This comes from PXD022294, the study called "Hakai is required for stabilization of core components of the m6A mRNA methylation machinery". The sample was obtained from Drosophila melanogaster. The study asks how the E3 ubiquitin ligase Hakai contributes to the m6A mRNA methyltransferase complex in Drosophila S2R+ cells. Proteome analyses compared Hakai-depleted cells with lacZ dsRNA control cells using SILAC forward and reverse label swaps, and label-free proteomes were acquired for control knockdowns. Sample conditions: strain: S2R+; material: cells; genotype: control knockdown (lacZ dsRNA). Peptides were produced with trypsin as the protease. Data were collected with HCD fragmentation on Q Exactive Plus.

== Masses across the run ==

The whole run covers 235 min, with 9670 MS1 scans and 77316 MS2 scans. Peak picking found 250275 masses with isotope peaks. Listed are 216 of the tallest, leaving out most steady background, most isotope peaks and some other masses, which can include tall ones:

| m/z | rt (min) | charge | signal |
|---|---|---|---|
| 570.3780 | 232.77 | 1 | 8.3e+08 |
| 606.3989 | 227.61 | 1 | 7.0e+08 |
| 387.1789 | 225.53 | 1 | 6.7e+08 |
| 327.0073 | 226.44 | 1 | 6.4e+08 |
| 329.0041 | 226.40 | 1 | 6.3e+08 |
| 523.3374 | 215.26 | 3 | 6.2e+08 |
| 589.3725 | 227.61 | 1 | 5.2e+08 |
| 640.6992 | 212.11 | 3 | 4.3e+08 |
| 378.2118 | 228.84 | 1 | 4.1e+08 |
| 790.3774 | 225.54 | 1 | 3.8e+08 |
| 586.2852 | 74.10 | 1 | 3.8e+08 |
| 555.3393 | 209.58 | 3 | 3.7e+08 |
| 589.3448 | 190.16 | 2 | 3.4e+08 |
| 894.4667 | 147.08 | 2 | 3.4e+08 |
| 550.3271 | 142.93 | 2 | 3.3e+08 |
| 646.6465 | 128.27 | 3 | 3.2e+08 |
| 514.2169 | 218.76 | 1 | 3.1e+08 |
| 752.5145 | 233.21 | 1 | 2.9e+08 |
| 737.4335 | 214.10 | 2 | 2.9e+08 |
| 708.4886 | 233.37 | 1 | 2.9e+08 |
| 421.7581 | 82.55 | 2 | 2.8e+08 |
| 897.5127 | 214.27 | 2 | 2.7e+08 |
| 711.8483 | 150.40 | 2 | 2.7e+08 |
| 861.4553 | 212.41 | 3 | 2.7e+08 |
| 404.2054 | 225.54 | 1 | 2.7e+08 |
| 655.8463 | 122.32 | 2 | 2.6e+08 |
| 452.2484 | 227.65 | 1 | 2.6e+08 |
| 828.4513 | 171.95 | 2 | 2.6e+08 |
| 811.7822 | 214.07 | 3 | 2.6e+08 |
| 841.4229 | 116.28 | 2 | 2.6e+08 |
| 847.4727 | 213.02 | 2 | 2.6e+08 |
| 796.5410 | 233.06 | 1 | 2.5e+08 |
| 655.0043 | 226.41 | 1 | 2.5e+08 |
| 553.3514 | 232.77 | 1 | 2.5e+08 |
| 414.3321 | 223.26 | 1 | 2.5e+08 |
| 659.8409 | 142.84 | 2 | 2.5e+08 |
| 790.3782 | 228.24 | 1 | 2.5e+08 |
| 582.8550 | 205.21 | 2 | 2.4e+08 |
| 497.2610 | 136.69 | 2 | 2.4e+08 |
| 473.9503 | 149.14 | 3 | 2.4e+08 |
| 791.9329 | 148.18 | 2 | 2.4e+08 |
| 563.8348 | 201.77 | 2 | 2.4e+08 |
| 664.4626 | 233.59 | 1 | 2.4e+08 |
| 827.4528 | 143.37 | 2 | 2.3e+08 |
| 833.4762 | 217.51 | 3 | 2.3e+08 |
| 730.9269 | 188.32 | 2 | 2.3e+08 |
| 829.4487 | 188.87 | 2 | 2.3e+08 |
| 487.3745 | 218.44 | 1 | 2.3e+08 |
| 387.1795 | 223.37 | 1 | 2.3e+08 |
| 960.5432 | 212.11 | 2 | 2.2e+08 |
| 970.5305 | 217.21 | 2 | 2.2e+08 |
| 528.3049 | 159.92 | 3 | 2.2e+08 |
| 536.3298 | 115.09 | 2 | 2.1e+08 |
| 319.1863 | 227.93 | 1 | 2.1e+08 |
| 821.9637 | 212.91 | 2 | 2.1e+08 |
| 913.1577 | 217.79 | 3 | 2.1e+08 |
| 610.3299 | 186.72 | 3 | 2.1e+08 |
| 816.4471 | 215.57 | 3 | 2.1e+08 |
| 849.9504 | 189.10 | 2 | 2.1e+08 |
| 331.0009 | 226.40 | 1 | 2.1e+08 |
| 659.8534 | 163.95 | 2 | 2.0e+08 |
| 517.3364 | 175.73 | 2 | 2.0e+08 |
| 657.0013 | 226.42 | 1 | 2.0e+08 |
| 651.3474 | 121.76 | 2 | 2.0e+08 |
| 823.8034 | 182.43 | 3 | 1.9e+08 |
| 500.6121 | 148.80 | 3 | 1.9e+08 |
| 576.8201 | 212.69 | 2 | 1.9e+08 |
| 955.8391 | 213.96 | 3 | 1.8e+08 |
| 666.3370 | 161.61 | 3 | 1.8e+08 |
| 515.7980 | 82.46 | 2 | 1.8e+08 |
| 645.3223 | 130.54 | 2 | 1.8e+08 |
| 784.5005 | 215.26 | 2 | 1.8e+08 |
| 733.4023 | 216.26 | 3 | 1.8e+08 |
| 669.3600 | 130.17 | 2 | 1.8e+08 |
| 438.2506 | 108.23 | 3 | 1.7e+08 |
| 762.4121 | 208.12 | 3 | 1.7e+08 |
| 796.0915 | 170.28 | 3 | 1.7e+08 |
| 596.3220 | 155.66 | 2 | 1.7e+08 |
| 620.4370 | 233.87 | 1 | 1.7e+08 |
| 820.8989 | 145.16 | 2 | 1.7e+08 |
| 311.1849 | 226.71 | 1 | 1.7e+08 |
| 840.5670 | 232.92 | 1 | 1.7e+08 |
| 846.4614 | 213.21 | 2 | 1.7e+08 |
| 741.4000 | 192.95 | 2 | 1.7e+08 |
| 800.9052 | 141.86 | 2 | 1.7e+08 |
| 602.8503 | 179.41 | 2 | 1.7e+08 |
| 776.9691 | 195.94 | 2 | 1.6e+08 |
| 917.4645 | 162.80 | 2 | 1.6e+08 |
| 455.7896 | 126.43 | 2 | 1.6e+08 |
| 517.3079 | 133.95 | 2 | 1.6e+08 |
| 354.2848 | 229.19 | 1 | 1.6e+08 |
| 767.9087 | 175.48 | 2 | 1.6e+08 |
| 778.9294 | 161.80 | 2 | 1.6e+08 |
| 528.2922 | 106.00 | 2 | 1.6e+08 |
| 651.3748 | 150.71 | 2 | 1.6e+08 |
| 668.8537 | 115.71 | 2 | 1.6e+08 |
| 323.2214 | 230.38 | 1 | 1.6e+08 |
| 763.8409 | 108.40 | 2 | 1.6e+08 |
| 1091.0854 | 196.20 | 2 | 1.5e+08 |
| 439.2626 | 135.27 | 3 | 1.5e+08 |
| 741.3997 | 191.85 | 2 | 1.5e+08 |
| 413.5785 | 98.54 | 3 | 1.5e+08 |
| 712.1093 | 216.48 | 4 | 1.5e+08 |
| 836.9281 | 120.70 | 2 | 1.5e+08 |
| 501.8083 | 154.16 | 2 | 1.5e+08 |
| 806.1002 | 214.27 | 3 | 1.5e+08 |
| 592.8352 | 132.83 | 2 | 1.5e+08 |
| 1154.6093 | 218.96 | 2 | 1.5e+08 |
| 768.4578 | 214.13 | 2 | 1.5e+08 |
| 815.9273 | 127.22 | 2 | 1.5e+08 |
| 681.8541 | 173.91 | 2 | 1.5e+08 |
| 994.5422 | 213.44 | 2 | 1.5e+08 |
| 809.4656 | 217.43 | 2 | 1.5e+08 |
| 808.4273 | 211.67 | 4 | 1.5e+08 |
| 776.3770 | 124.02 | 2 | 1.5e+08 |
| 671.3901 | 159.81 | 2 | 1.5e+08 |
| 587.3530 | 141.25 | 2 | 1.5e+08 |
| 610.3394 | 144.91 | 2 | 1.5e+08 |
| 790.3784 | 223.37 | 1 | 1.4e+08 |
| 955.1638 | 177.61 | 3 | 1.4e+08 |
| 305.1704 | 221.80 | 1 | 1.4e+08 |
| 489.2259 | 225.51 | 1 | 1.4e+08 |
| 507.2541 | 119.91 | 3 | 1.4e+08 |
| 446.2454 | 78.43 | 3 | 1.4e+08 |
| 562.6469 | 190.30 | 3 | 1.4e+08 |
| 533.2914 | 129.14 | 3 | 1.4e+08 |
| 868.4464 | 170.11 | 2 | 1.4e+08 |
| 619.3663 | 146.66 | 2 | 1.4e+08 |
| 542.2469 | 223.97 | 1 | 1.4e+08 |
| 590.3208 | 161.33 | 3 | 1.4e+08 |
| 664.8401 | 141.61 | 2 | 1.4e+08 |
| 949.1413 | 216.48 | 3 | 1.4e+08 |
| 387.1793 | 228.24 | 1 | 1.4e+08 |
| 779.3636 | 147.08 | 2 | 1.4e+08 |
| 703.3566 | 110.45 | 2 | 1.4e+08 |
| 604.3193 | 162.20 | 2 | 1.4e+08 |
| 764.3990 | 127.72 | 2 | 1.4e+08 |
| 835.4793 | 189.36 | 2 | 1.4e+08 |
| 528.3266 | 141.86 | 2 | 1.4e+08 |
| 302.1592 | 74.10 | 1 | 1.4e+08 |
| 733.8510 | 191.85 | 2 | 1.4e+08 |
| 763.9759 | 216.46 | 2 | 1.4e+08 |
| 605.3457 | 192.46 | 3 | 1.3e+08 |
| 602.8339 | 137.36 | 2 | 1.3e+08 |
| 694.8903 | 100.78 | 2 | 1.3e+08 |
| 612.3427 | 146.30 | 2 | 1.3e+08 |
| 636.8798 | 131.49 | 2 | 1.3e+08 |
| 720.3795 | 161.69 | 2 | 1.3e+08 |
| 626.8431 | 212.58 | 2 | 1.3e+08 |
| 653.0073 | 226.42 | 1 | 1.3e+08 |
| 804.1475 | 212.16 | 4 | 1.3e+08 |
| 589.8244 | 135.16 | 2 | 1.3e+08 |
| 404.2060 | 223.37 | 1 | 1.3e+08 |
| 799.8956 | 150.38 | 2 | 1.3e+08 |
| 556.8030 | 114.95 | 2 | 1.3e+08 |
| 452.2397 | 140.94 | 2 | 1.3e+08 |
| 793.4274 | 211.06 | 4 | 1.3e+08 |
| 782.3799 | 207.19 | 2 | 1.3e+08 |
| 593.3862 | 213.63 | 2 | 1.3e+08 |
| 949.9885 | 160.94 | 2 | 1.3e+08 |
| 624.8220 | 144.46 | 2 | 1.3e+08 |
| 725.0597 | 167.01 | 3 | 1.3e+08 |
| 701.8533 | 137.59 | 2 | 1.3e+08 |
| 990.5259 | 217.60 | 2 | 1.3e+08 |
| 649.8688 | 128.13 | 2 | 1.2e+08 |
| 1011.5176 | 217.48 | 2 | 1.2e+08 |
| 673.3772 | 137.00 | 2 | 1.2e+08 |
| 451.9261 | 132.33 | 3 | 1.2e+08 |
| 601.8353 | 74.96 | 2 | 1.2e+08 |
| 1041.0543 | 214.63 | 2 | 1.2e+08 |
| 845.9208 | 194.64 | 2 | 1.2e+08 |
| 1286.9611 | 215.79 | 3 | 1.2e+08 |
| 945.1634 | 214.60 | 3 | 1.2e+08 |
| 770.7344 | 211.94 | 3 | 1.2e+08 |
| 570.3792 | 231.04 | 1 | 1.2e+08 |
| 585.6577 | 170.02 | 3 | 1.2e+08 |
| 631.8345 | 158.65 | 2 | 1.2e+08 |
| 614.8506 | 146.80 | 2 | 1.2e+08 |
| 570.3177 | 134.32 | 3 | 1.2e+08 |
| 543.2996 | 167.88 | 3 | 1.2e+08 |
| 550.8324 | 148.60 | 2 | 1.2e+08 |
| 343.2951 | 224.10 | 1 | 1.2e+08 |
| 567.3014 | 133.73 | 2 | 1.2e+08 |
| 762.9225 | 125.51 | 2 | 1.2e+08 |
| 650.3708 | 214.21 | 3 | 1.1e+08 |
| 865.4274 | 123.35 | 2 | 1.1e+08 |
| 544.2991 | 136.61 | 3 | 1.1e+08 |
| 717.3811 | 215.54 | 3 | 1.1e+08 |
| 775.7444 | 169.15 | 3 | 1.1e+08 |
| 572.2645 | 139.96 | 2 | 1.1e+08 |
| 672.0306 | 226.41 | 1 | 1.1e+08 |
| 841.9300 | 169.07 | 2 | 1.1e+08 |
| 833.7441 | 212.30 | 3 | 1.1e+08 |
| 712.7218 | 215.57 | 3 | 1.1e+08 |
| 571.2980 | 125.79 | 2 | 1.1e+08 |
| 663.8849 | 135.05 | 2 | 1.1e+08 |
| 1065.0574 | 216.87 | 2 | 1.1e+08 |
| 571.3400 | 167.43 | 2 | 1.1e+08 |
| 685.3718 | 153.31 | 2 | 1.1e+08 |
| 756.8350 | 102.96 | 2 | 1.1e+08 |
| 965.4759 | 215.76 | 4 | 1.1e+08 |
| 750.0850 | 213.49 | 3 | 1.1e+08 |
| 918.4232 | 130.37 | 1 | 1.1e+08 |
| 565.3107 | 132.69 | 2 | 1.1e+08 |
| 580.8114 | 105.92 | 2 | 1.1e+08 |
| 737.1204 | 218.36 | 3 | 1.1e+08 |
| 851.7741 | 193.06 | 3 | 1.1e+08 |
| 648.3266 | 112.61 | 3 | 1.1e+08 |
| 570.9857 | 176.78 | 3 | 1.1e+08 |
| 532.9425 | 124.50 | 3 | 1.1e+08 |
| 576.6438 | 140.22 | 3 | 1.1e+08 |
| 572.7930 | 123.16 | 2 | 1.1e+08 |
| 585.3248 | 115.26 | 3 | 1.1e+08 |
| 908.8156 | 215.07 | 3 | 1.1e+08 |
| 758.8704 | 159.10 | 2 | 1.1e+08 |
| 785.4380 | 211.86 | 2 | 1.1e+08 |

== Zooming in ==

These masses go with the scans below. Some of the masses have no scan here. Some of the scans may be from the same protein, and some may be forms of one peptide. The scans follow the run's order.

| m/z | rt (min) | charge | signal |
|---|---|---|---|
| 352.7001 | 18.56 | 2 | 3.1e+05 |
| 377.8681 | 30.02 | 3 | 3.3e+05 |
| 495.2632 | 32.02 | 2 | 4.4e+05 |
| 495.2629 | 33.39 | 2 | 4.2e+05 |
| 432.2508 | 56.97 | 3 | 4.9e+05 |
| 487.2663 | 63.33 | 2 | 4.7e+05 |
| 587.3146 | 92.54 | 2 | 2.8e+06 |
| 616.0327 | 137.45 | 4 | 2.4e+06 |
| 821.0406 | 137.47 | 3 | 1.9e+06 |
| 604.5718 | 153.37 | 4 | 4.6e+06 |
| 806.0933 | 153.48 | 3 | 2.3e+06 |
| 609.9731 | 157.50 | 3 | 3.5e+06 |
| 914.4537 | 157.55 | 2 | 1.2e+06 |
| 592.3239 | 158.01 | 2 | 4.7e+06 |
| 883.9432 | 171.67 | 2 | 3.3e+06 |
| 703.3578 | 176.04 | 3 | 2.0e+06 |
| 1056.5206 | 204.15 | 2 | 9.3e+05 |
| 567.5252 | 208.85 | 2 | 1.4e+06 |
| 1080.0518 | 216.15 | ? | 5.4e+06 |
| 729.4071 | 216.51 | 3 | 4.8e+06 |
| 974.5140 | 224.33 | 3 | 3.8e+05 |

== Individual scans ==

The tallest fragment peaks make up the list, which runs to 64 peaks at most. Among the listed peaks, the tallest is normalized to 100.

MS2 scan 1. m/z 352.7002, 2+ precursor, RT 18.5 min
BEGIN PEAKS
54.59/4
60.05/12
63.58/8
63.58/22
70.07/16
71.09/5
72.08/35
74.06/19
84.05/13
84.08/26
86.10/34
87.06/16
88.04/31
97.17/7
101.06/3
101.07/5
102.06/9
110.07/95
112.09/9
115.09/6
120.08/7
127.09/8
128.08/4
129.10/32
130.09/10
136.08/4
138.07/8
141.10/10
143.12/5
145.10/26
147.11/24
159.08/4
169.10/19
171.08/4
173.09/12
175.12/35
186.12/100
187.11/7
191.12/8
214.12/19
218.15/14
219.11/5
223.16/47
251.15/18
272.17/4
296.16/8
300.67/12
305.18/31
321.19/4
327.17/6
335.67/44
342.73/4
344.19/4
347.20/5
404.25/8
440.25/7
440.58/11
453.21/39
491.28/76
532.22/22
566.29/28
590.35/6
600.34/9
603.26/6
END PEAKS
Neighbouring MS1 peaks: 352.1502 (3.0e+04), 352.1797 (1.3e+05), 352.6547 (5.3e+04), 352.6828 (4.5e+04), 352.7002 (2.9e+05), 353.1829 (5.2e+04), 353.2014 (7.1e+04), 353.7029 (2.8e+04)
Fragment matches: 60.05: imm(S); 72.08: imm(V); 84.08: imm(K-NH3); 87.06: a1; 129.10: y1-H2O; 130.09: y1-NH3; 147.11: y1; 186.12: a2; 214.12: b2; 218.15: y2; 305.18: y3; 344.19: prec-NH3^2+; 404.25: y4; 491.28: y5; 590.35: y6
Candidate: NVSVSAK - secure, 99%
Source protein: Nuclear pore complex protein Nup98-Nup96 (Nup98-96, Q9VCH5)

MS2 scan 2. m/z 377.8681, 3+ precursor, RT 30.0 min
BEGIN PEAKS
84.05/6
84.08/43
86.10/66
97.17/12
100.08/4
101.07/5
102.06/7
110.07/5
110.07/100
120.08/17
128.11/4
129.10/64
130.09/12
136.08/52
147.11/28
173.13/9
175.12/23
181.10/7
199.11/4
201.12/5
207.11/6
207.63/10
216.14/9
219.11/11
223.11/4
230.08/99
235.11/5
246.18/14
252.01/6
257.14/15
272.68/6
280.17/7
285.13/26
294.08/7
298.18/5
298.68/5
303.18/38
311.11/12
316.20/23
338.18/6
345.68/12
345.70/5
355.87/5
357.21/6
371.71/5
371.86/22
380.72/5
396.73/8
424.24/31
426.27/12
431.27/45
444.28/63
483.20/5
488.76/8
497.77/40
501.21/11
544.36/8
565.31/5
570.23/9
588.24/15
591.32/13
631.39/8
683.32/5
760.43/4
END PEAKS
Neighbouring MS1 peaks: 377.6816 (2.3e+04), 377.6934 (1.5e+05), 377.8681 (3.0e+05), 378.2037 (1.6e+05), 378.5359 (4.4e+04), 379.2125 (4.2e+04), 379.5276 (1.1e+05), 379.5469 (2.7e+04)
Fragment matches: 84.05: imm(E-H2O); 84.08: imm(K-NH3); 86.10: imm(L/I); 101.07: imm(Q); 102.06: imm(E); 110.07: imm(H); 120.08: imm(F); 173.13: int(SL-CO); 175.12: y1; 201.12: int(SL); 207.11: int(FS-CO); 207.63: y3-NH3^2+; 216.14: y3^2+; 235.11: int(FS); 257.14: a2; 272.68: y4^2+; 285.13: b2; 303.18: y2; 316.20: y5^2+; 371.71: y6-H2O^2+; 371.86: prec-H2O^3+; 380.72: y6^2+; 424.24: y7^2+; 431.27: y3; 483.20: b4-H2O; 488.76: y8-H2O^2+; 497.77: y8^2+; 501.21: b4; 544.36: y4; 570.23: b5-H2O; 588.24: b5; 631.39: y5; 683.32: b6-H2O; 760.43: y6
Candidate: HFSESLKQR - secure, 99%
Source protein: Nuclear pore complex protein Nup98-Nup96 (Nup98-96, Q9VCH5)

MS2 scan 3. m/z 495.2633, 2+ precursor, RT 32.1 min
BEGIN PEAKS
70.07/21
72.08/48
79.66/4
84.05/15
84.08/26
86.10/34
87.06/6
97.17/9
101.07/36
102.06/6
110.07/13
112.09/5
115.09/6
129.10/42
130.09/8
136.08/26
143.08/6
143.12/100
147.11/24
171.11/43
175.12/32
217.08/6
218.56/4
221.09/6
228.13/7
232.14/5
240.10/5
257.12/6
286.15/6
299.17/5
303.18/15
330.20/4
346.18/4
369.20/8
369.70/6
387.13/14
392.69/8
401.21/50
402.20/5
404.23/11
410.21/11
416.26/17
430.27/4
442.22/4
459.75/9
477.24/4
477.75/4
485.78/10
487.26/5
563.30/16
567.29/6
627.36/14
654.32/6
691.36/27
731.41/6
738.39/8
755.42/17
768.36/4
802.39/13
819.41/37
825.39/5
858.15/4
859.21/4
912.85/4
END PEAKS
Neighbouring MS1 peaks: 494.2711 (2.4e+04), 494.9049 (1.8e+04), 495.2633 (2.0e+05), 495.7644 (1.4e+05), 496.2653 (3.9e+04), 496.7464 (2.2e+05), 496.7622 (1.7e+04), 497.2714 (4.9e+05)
Fragment matches: 72.08: imm(V); 84.05: imm(Q-NH3); 86.10: imm(L/I); 101.07: imm(Q); 112.09: imm(R-NH3); 143.12: a2; 171.11: b2; 175.12: y1; 228.13: int(VQ); 257.12: int(QQ); 286.15: y2-NH3; 299.17: b3; 303.18: y2; 346.18: y5^2+; 410.21: y6^2+; 416.26: y3; 459.75: y7^2+; 563.30: y4; 627.36: y5-CH4SO; 691.36: y5; 755.42: y6-CH4SO; 802.39: y6-NH3; 819.41: y6
Candidate: AVQQM[Oxidation]LQR - secure, 99%
Source protein: Nuclear pore complex protein Nup98-Nup96 (Nup98-96, Q9VCH5)

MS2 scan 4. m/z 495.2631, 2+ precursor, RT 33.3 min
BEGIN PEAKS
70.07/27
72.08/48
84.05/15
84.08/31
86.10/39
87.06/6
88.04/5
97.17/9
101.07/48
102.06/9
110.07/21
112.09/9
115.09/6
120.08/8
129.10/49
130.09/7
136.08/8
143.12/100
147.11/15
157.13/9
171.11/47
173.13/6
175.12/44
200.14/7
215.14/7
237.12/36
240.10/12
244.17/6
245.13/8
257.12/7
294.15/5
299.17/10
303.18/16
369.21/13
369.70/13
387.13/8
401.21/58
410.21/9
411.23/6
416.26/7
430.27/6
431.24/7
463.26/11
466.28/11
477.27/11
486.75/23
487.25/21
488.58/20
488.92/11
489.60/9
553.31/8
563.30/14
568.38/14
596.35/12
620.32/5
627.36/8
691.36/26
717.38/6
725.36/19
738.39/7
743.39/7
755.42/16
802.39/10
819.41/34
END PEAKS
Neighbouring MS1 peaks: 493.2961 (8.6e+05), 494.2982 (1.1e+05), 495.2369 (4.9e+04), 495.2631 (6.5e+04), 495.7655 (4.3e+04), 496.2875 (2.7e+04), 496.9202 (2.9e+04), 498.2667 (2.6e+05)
The same precursor as scan 3. The peaks in common include that scan's b3, y1, y2, y3, y4, y5, y6 and y6^2+.
Fragment matches: 72.08: imm(V); 84.05: imm(Q-NH3); 86.10: imm(L/I); 101.07: imm(Q); 112.09: imm(R-NH3); 143.12: a2; 171.11: b2; 175.12: y1; 299.17: b3; 303.18: y2; 410.21: y6^2+; 416.26: y3; 486.75: prec-NH3^2+; 563.30: y4; 627.36: y5-CH4SO; 691.36: y5; 755.42: y6-CH4SO; 802.39: y6-NH3; 819.41: y6
Candidate: AVQQM[Oxidation]LQR - secure, 99%
Source protein: Nuclear pore complex protein Nup98-Nup96 (Nup98-96, Q9VCH5)

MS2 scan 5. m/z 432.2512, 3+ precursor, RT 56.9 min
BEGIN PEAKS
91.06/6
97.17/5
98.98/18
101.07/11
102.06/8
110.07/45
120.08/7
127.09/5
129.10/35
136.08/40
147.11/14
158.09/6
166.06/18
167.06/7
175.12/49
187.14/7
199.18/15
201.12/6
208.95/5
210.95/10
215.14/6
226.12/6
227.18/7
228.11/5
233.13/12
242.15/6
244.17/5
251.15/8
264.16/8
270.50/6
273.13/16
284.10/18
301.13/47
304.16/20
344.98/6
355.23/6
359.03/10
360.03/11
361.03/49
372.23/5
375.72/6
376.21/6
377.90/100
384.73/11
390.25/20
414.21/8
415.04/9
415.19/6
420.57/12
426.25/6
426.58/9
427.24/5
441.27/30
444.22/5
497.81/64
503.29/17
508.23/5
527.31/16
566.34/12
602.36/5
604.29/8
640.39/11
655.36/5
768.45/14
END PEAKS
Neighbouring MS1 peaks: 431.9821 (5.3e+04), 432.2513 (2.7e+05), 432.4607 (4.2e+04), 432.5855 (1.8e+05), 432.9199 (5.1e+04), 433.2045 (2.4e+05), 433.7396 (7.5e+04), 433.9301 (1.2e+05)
Fragment matches: 101.07: imm(Q); 110.07: imm(H); 136.08: imm(Y); 158.09: y1-NH3; 175.12: y1; 199.18: int(LL-CO); 227.18: int(LL); 242.15: int(LQ); 251.15: int(HL); 264.16: b4^2+; 273.13: a2; 301.13: b2; 355.23: int(LLQ); 375.72: b6-H2O^2+; 376.21: b6-NH3^2+; 377.90: y9^3+; 384.73: b6^2+; 390.25: y3; 414.21: b3; 426.25: prec-H2O^3+; 426.58: prec-NH3^3+; 441.27: y7^2+; 497.81: y8^2+; 566.34: y9^2+; 640.39: y5; 655.36: b5; 768.45: b6
Candidate: YHLLQLHSKR - secure, 99%
Source protein: Nuclear pore complex protein Nup98-Nup96 (Nup98-96, Q9VCH5)

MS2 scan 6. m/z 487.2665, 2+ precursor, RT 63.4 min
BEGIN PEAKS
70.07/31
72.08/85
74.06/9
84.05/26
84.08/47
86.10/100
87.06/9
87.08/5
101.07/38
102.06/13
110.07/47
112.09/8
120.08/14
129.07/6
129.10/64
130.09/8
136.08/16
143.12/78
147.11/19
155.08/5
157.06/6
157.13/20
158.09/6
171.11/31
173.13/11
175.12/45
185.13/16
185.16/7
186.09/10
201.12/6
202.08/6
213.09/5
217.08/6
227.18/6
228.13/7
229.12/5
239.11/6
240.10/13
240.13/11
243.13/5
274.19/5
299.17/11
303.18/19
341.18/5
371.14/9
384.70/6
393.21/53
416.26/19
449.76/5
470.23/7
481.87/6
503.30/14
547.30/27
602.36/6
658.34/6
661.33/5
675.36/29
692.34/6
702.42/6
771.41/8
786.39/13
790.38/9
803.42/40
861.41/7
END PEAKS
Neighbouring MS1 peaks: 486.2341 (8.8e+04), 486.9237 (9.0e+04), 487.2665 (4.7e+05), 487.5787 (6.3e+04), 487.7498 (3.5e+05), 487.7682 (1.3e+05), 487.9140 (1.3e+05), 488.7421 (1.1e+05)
Compared with scan 4, the neutral mass is about 15.99 Da lighter. Shared peaks include that scan's b2, b3, y1, y2 and y3. Moved by the same mass: scan 4's y4 to 547.30, y5 to 675.36, y6 to 803.42.
Fragment matches: 72.08: imm(V); 84.05: imm(Q-NH3); 86.10: imm(L/I); 101.07: imm(Q); 112.09: imm(R-NH3); 143.12: a2; 158.09: y1-NH3; 171.11: b2; 175.12: y1; 228.13: int(VQ); 299.17: b3; 303.18: y2; 416.26: y3; 547.30: y4; 658.34: y5-NH3; 675.36: y5; 786.39: y6-NH3; 803.42: y6
Candidate: AVQQMLQR - secure, 99%
Source protein: Nuclear pore complex protein Nup98-Nup96 (Nup98-96, Q9VCH5)

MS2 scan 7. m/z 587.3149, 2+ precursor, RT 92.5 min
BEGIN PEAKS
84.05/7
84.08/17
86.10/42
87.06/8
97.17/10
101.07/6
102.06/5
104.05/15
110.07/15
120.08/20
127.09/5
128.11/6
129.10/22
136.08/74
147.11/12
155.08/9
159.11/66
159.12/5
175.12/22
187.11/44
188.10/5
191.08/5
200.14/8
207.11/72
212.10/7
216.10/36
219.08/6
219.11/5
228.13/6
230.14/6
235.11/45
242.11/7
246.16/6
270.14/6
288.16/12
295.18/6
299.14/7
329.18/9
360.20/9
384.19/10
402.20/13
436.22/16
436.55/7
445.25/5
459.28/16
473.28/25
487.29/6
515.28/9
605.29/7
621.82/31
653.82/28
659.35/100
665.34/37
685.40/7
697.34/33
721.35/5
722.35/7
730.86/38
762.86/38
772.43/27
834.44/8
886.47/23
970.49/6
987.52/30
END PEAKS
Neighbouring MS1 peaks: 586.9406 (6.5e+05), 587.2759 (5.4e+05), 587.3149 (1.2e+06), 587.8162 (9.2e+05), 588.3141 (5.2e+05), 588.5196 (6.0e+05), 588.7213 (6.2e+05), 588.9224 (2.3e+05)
Fragment matches: 86.10: imm(L/I); 87.06: imm(N); 159.11: a2; 175.12: y1; 187.11: b2; 246.16: y2; 270.14: b3-H2O; 288.16: b3; 329.18: int(TNI); 360.20: y3; 384.19: b4-H2O; 402.20: b4; 473.28: y4; 487.29: a5; 515.28: b5; 659.35: y6; 772.43: y7; 886.47: y8; 970.49: y9-NH3; 987.52: y9
Candidate: SVTNIADINAR - secure, 99%
Source protein: Nuclear pore complex protein Nup98-Nup96 (Nup98-96, Q9VCH5)

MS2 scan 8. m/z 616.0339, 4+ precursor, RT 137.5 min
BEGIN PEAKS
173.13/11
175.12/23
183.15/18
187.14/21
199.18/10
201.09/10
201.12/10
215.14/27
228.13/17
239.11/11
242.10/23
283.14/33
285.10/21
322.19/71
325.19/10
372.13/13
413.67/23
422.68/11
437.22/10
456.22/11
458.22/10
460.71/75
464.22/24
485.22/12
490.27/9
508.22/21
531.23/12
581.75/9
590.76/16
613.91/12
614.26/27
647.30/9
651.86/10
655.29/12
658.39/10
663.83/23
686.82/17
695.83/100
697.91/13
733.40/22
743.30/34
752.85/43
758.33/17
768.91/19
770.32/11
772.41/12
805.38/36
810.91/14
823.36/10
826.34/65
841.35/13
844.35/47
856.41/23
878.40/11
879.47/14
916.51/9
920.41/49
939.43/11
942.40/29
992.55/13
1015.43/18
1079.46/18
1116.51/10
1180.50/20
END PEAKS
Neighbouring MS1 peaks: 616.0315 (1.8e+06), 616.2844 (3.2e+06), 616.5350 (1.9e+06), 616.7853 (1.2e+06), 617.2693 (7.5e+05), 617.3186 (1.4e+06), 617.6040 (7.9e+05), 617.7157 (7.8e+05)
Fragment matches: 173.13: int(SL-CO); 175.12: y1; 187.14: int(TL-CO); 201.12: int(SL); 215.14: int(TL); 228.13: int(LN); 239.11: int(TH); 285.10: b2; 322.19: y2; 325.19: int(LNP); 372.13: b3; 413.67: b7-H2O^2+; 422.68: b7^2+; 437.22: y3; 464.22: y12^3+; 485.22: b4; 531.23: y9-H2O^2+; 581.75: y10-H2O^2+; 590.76: y10^2+; 614.26: b5; 647.30: y11^2+; 655.29: y5; 663.83: y12-CH4SO^2+; 686.82: y12-H2O^2+; 695.83: y12^2+; 743.30: b6; 752.85: y13^2+; 770.32: y6; 826.34: b7-H2O; 841.35: y7; 844.35: b7; 878.40: y8-CH4SO; 942.40: y8; 1079.46: y9; 1116.51: y10-CH4SO; 1180.50: y10
Candidate: M[Oxidation]HSLEETLNPITHTADAM[Oxidation]DFR - secure, 99%
Source protein: Nuclear pore complex protein Nup98-Nup96 (Nup98-96, Q9VCH5)

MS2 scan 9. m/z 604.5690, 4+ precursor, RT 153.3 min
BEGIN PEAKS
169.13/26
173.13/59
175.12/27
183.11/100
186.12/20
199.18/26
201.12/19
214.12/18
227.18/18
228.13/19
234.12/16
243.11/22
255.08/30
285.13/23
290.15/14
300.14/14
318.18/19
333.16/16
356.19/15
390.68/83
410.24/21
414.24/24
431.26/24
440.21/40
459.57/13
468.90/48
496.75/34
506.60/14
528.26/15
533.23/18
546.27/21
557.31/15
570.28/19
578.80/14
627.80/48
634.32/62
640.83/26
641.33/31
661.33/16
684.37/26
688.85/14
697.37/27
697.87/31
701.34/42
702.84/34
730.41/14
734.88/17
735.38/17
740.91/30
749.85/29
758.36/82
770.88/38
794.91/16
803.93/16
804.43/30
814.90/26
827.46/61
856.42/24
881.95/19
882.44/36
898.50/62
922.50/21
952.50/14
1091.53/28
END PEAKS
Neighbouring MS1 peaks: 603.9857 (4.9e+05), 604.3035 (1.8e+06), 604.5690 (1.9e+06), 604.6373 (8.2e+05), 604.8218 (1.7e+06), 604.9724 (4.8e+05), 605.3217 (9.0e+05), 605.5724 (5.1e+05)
Fragment matches: 186.12: y2-H2O; 285.13: b2; 318.18: y3; 333.16: b6^2+; 390.68: b7^2+; 414.24: y8^2+; 431.26: y4; 440.21: b8^2+; 468.90: b12^3+; 496.75: b9^2+; 506.60: b13^3+; 528.26: b5; 570.28: b10^2+; 634.32: b11^2+; 702.84: b12^2+; 730.41: y7; 794.91: b14^2+; 827.46: y8; 898.50: y9
Candidate: HFATAHDVIFQHIAPDAIINGK - secure, 99%
Source protein: Nuclear pore complex protein Nup98-Nup96 (Nup98-96, Q9VCH5)

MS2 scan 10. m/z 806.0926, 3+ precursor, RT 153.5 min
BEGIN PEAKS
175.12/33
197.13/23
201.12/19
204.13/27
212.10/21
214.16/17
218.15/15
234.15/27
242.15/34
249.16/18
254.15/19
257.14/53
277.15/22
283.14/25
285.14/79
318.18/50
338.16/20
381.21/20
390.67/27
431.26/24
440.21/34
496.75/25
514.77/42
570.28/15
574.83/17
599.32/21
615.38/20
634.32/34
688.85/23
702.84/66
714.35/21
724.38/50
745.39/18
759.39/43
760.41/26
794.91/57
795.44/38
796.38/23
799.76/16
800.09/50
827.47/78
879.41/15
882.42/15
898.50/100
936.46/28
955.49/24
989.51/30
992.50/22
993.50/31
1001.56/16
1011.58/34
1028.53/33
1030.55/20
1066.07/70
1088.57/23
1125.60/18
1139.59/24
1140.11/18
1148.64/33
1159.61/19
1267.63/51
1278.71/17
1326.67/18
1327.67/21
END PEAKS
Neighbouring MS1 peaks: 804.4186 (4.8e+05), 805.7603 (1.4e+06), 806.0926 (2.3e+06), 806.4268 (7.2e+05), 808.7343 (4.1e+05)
Fragment matches: 204.13: y2; 257.14: a2; 285.14: b2; 318.18: y3; 338.16: b3-H2O; 390.67: b7^2+; 431.26: y4; 440.21: b8^2+; 496.75: b9^2+; 570.28: b10^2+; 574.83: y11^2+; 615.38: y6; 634.32: b11^2+; 702.84: b12^2+; 759.39: b13^2+; 794.91: b14^2+; 799.76: prec-H2O^3+; 800.09: prec-NH3^3+; 827.47: y8; 879.41: b8; 898.50: y9; 936.46: b17^2+; 992.50: b9; 993.50: b9 isotope; 1011.58: y10; 1030.55: y19^2+; 1066.07: y20^2+; 1148.64: y11; 1267.63: b11
Candidate: HFATAHDVIFQHIAPDAIINGK picked at isotope +1 - secure, 99%
Source protein: Nuclear pore complex protein Nup98-Nup96 (Nup98-96, Q9VCH5)

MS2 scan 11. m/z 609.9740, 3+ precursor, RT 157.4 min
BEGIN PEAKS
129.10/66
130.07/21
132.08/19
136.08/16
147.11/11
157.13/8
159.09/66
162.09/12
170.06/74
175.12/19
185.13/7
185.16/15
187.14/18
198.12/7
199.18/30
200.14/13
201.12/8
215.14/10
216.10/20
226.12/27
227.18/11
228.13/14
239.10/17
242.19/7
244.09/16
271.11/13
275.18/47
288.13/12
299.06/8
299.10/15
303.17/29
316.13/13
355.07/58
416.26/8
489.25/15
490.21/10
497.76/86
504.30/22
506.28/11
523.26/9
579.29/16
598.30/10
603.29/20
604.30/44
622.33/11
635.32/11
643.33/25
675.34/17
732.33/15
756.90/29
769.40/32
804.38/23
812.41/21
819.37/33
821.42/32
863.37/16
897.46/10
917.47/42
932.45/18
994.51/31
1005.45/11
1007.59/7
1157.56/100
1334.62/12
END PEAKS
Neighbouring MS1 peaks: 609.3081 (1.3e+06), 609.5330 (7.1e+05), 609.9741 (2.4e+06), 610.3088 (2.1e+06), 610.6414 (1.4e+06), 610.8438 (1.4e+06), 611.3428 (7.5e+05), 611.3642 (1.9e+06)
Fragment matches: 159.09: imm(W); 175.12: y1; 288.13: a2; 316.13: b2; 490.21: y3; 579.29: y9^2+; 603.29: y4; 604.30: prec-NH3^3+; 643.33: y10^2+; 732.33: y5; 756.90: y12^2+; 812.41: y13-H2O^2+; 819.37: y6; 821.42: y13^2+; 932.45: y7; 1157.56: y9
Candidate: WENLKPQLSELC[Nethylmaleimide]SR - secure, 99%
Source protein: Nuclear pore complex protein Nup98-Nup96 (Nup98-96, Q9VCH5)
Probably mixed in: ILPQFVFNSR (2+), giving 227.18: b2; 523.26: y4; 622.33: y5; 769.40: y6; 897.46: y7; 994.51: y8

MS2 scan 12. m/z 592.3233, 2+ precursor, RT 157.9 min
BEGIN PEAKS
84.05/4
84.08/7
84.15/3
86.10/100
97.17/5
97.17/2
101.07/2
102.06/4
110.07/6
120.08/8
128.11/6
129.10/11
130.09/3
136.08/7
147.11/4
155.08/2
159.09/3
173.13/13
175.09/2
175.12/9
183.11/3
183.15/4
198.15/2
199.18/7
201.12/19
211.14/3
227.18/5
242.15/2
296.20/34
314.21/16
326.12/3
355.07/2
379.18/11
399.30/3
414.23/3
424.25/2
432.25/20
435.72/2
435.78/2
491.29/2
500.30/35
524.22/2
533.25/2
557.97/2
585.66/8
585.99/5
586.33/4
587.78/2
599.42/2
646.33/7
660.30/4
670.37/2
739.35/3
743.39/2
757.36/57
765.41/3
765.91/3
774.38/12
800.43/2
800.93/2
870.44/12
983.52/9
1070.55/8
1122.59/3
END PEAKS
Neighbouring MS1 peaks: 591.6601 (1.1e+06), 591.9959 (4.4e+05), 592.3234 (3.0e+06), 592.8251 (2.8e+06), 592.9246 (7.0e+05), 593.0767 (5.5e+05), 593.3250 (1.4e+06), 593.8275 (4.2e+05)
Fragment matches: 84.08: imm(K-NH3); 86.10: imm(L/I); 129.10: y1-H2O; 130.09: y1-NH3; 147.11: y1; 173.13: a2; 183.11: b2-H2O; 183.15: int(LP-CO); 199.18: int(LL-CO); 201.12: b2; 211.14: int(LP); 227.18: int(LL); 296.20: b3-H2O; 314.21: b3; 326.12: int(PC[Nethylmaleimide]); 379.18: y6^2+; 414.23: y4-H2O; 432.25: y4; 435.72: y7^2+; 524.22: int(PC[Nethylmaleimide]PT); 660.30: y5; 739.35: y6-H2O; 757.36: y6; 870.44: y7; 983.52: y8; 1070.55: y9
Candidate: ISLLPC[Nethylmaleimide]PTSK - secure, 99%
Source protein: Nuclear pore complex protein Nup98-Nup96 (Nup98-96, Q9VCH5)

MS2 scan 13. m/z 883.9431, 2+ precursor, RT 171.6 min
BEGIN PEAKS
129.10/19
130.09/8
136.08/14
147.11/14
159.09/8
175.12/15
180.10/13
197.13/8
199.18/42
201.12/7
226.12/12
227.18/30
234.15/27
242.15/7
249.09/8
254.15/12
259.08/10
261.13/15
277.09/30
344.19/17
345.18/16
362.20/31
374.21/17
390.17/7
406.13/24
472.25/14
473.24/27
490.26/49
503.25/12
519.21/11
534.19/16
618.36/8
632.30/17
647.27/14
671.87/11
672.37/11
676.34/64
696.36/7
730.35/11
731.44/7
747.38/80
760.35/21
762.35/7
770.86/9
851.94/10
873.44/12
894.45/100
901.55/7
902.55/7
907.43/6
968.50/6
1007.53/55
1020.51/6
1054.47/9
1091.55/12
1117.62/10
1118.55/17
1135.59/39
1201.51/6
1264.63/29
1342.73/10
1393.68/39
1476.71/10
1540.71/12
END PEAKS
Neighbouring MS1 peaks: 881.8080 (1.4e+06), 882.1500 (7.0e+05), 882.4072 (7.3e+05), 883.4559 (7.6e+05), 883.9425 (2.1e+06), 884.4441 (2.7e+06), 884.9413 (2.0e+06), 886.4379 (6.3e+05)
Fragment matches: 129.10: y1-H2O; 130.09: y1-NH3; 147.11: y1; 159.09: imm(W); 199.18: a2; 227.18: b2; 234.15: y2; 242.15: int(QL); 249.09: int(M[Oxidation]E-CO); 259.08: int(M[Oxidation]E-H2O); 261.13: int(LM[Oxidation]); 277.09: int(M[Oxidation]E); 344.19: y3-H2O; 345.18: y3-NH3; 362.20: y3; 374.21: b3; 390.17: int(LM[Oxidation]E); 406.13: int(M[Oxidation]EE); 472.25: y4-H2O; 473.24: y4-NH3; 490.26: y4; 503.25: b4; 519.21: int(LM[Oxidation]EE); 534.19: int(M[Oxidation]EEQ); 632.30: b5; 676.34: y5; 696.36: b6-CH4SO; 730.35: y6-NH3; 747.38: y6; 760.35: b6; 762.35: y12-NH3^2+; 770.86: y12^2+; 851.94: prec-CH4SO^2+; 873.44: b7; 894.45: y7; 1007.53: y8; 1020.51: b8; 1091.55: b9; 1135.59: y9; 1264.63: y10; 1393.68: y11; 1476.71: y12-CH4SO; 1540.71: y12
Candidate: LLM[Oxidation]EEQLFAWQQSK - secure, 99%
Source protein: Nuclear pore complex protein Nup98-Nup96 (Nup98-96, Q9VCH5)

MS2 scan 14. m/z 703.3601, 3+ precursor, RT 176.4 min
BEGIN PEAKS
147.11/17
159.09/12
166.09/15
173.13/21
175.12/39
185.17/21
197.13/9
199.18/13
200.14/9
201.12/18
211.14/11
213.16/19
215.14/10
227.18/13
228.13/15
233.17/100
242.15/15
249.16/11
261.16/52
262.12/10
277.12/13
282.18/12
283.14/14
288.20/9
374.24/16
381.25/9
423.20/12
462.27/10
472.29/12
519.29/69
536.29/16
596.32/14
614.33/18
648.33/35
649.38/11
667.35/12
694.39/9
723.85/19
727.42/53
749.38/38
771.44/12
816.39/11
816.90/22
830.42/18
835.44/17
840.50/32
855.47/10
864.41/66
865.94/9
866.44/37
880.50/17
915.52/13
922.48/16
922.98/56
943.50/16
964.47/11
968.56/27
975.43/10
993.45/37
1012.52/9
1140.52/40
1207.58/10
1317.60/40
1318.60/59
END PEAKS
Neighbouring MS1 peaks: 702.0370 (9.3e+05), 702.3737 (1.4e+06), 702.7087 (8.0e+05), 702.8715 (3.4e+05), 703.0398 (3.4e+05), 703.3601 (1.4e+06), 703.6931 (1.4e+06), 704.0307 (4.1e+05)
Fragment matches: 175.12: y1; 249.16: a2; 288.20: y2; 462.27: y4; 519.29: y5; 596.32: b5-H2O; 614.33: b5; 648.33: y6; 727.42: b6; 749.38: y7; 840.50: b7; 864.41: y8; 968.56: b8; 975.43: y9-H2O; 993.45: y9; 1140.52: y10
Candidate: YLHSLLIQFEDTEGSSIR - secure, 99%
Source protein: Nuclear pore complex protein Nup98-Nup96 (Nup98-96, Q9VCH5)

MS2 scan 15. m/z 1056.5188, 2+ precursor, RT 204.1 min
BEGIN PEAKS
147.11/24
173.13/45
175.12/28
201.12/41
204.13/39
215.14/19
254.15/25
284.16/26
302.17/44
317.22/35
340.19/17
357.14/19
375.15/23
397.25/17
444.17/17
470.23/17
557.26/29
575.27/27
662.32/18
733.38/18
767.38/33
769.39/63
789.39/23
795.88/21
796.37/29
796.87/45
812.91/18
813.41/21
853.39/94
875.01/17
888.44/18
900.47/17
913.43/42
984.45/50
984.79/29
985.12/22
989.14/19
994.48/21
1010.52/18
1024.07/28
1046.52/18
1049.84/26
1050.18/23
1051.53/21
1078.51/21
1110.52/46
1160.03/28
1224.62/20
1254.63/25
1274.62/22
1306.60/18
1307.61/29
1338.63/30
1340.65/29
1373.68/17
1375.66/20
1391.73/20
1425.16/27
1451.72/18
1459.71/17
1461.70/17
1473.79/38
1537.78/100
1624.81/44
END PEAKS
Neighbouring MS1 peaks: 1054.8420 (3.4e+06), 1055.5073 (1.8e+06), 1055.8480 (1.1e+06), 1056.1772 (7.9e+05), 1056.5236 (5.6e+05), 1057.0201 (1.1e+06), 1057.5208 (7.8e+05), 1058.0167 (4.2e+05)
Fragment matches: 147.11: y1; 284.16: int(PSV); 357.14: b4-H2O; 375.15: b4; 470.23: b5-H2O; 557.26: b6-H2O; 575.27: b6; 767.38: y6; 769.39: y13^2+; 812.91: y14^2+; 813.41: y14^2+ isotope; 1254.63: y10; 1473.79: y13-CH4SO; 1537.78: y13; 1624.81: y14
Candidate: SATDLSPSVM[Oxidation]QLVEFNMVK - probable, 90%
Source protein: Nuclear pore complex protein Nup98-Nup96 (Nup98-96, Q9VCH5)

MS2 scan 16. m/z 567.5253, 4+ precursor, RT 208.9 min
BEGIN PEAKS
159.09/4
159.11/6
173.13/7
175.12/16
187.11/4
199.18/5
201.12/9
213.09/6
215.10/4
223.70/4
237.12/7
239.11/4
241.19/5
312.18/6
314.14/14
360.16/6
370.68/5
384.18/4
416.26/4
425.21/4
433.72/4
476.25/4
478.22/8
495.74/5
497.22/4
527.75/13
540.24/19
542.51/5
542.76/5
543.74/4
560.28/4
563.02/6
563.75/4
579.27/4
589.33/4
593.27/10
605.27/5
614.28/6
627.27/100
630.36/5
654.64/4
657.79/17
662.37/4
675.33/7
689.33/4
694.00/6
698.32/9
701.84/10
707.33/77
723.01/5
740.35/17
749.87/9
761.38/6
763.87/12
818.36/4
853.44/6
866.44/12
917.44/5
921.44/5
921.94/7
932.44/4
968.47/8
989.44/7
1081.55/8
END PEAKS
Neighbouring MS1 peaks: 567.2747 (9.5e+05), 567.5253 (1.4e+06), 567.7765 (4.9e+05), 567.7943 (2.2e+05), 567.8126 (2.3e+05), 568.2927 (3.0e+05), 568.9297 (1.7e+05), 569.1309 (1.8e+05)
Fragment matches: 159.11: a2; 173.13: int(LS-CO); 175.12: y1; 187.11: b2; 201.12: int(LS); 239.11: int(TH); 312.18: y2; 314.14: y4^2+; 360.16: int(MLD); 370.68: y5^2+; 425.21: b4; 497.22: int(HMLD); 527.75: b9^2+; 540.24: y3; 542.51: y17^4+; 542.76: y17^4+ isotope; 563.02: prec-NH3^4+; 593.27: b10^2+; 627.27: y4; 675.33: y10^2+; 694.00: y16^3+; 698.32: b12-H2O^2+; 707.33: b12^2+; 723.01: y17^3+; 740.35: y5; 763.87: b13^2+; 853.44: y6; 917.44: b8; 921.44: y14^2+; 921.94: y14^2+ isotope; 968.47: y7; 1081.55: y8
Candidate: VSTHSYLEHMLDLLSC[Nethylmaleimide]HR picked at isotope +1 - secure, 99%
Source protein: Nuclear pore complex protein Nup98-Nup96 (Nup98-96, Q9VCH5)

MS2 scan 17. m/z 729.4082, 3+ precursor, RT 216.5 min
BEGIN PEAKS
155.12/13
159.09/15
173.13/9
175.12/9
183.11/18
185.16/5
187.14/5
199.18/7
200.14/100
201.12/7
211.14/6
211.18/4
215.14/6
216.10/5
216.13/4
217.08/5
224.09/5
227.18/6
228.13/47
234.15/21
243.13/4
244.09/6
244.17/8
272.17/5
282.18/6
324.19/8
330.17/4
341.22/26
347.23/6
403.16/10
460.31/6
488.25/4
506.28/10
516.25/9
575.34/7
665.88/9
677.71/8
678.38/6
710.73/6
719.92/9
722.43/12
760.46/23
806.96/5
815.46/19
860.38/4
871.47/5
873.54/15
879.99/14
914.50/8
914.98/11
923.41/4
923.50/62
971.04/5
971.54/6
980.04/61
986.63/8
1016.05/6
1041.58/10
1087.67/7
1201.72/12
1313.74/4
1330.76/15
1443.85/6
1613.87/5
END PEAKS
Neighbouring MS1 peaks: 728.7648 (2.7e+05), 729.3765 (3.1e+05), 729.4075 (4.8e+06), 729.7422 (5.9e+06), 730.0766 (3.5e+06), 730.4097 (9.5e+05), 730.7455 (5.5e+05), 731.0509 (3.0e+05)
Fragment matches: 159.09: imm(W); 173.13: int(LS-CO); 183.11: int(LS-H2O); 187.14: int(TL-CO); 199.18: int(LL-CO); 200.14: a2; 201.12: int(LS); 215.14: int(TL); 216.10: int(NT); 216.13: y2-H2O; 217.08: int(SE); 227.18: int(LL); 228.13: b2; 234.15: y2; 243.13: int(LE); 244.09: int(EN); 324.19: b3-NH3; 330.17: int(LSE); 341.22: b3; 347.23: y3; 403.16: int(SEW); 460.31: y4; 516.25: int(LSEW); 575.34: y5; 665.88: y12^2+; 722.43: y13^2+; 760.46: y7; 806.96: y14-NH3^2+; 815.46: y14^2+; 871.47: y15-NH3^2+; 873.54: y8; 879.99: y15^2+; 914.50: y16-H2O^2+; 914.98: y16-NH3^2+; 923.50: y16^2+; 971.04: y17-H2O^2+; 971.54: y17-NH3^2+; 980.04: y17^2+; 986.63: y9; 1087.67: y10; 1201.72: y11; 1313.74: y12-NH3; 1330.76: y12; 1443.85: y13
Candidate: NLLSEWLENTLLGKDLLSK - secure, 99%
Source protein: Nuclear pore complex protein Nup98-Nup96 (Nup98-96, Q9VCH5)

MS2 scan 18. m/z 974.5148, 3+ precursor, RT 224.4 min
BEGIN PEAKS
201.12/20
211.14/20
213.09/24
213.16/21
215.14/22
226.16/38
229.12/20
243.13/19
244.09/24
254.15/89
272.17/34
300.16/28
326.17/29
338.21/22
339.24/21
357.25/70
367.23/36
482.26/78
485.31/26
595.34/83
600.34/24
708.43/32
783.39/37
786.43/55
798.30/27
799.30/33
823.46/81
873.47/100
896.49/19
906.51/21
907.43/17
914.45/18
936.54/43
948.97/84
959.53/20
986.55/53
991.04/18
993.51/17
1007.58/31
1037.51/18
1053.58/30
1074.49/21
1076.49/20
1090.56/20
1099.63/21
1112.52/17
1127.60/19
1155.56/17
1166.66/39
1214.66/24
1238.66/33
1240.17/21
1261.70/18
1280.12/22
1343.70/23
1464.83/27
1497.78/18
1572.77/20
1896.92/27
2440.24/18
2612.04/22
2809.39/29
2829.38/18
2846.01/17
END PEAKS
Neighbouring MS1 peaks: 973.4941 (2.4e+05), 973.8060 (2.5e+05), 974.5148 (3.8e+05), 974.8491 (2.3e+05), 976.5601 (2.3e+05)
Fragment matches: none made
Candidate: unassigned

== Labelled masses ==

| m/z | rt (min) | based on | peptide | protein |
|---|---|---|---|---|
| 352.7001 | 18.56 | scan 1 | NVSVSAK | Nup98-96 |
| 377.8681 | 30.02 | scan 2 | HFSESLKQR | Nup98-96 |
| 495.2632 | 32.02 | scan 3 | AVQQM[Oxidation]LQR | Nup98-96 |
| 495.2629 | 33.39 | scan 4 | AVQQM[Oxidation]LQR | Nup98-96 |
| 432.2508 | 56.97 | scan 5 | YHLLQLHSKR | Nup98-96 |
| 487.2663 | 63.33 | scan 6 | AVQQMLQR | Nup98-96 |
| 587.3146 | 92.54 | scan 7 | SVTNIADINAR | Nup98-96 |
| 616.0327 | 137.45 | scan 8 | M[Oxidation]HSLEETLNPITHTADAM[Oxidation]DFR | Nup98-96 |
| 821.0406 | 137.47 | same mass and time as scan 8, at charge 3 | M[Oxidation]HSLEETLNPITHTADAM[Oxidation]DFR | Nup98-96 |
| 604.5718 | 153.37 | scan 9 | HFATAHDVIFQHIAPDAIINGK | Nup98-96 |
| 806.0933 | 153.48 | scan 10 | HFATAHDVIFQHIAPDAIINGK picked at isotope +1 | Nup98-96 |
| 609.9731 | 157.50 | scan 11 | WENLKPQLSELC[Nethylmaleimide]SR | Nup98-96 |
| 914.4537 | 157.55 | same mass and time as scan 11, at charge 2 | WENLKPQLSELC[Nethylmaleimide]SR | Nup98-96 |
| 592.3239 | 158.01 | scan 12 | ISLLPC[Nethylmaleimide]PTSK | Nup98-96 |
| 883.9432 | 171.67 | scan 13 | LLM[Oxidation]EEQLFAWQQSK | Nup98-96 |
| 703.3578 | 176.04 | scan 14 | YLHSLLIQFEDTEGSSIR | Nup98-96 |
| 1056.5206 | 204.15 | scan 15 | SATDLSPSVM[Oxidation]QLVEFNMVK | Nup98-96 |
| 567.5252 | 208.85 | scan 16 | VSTHSYLEHMLDLLSC[Nethylmaleimide]HR picked at isotope +1 | Nup98-96 |
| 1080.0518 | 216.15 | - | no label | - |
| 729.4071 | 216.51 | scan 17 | NLLSEWLENTLLGKDLLSK | Nup98-96 |
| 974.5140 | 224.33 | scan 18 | no label | - |

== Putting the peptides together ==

- Scans 1, 2, 3, 4, 5, 6, 7, 8, 9, 10, 11, 12, 13, 14, 15, 16 and 17: 14 peptides of Nuclear pore complex protein Nup98-Nup96 (Nup98-96, Q9VCH5). These scans cover residues 1342-1360, 1405-1413, 1455-1473, 1475-1492, 1523-1536, 1632-1662, 1720-1734, 1781-1802, 1805-1822 and 1848-1882 of its 1960 residues.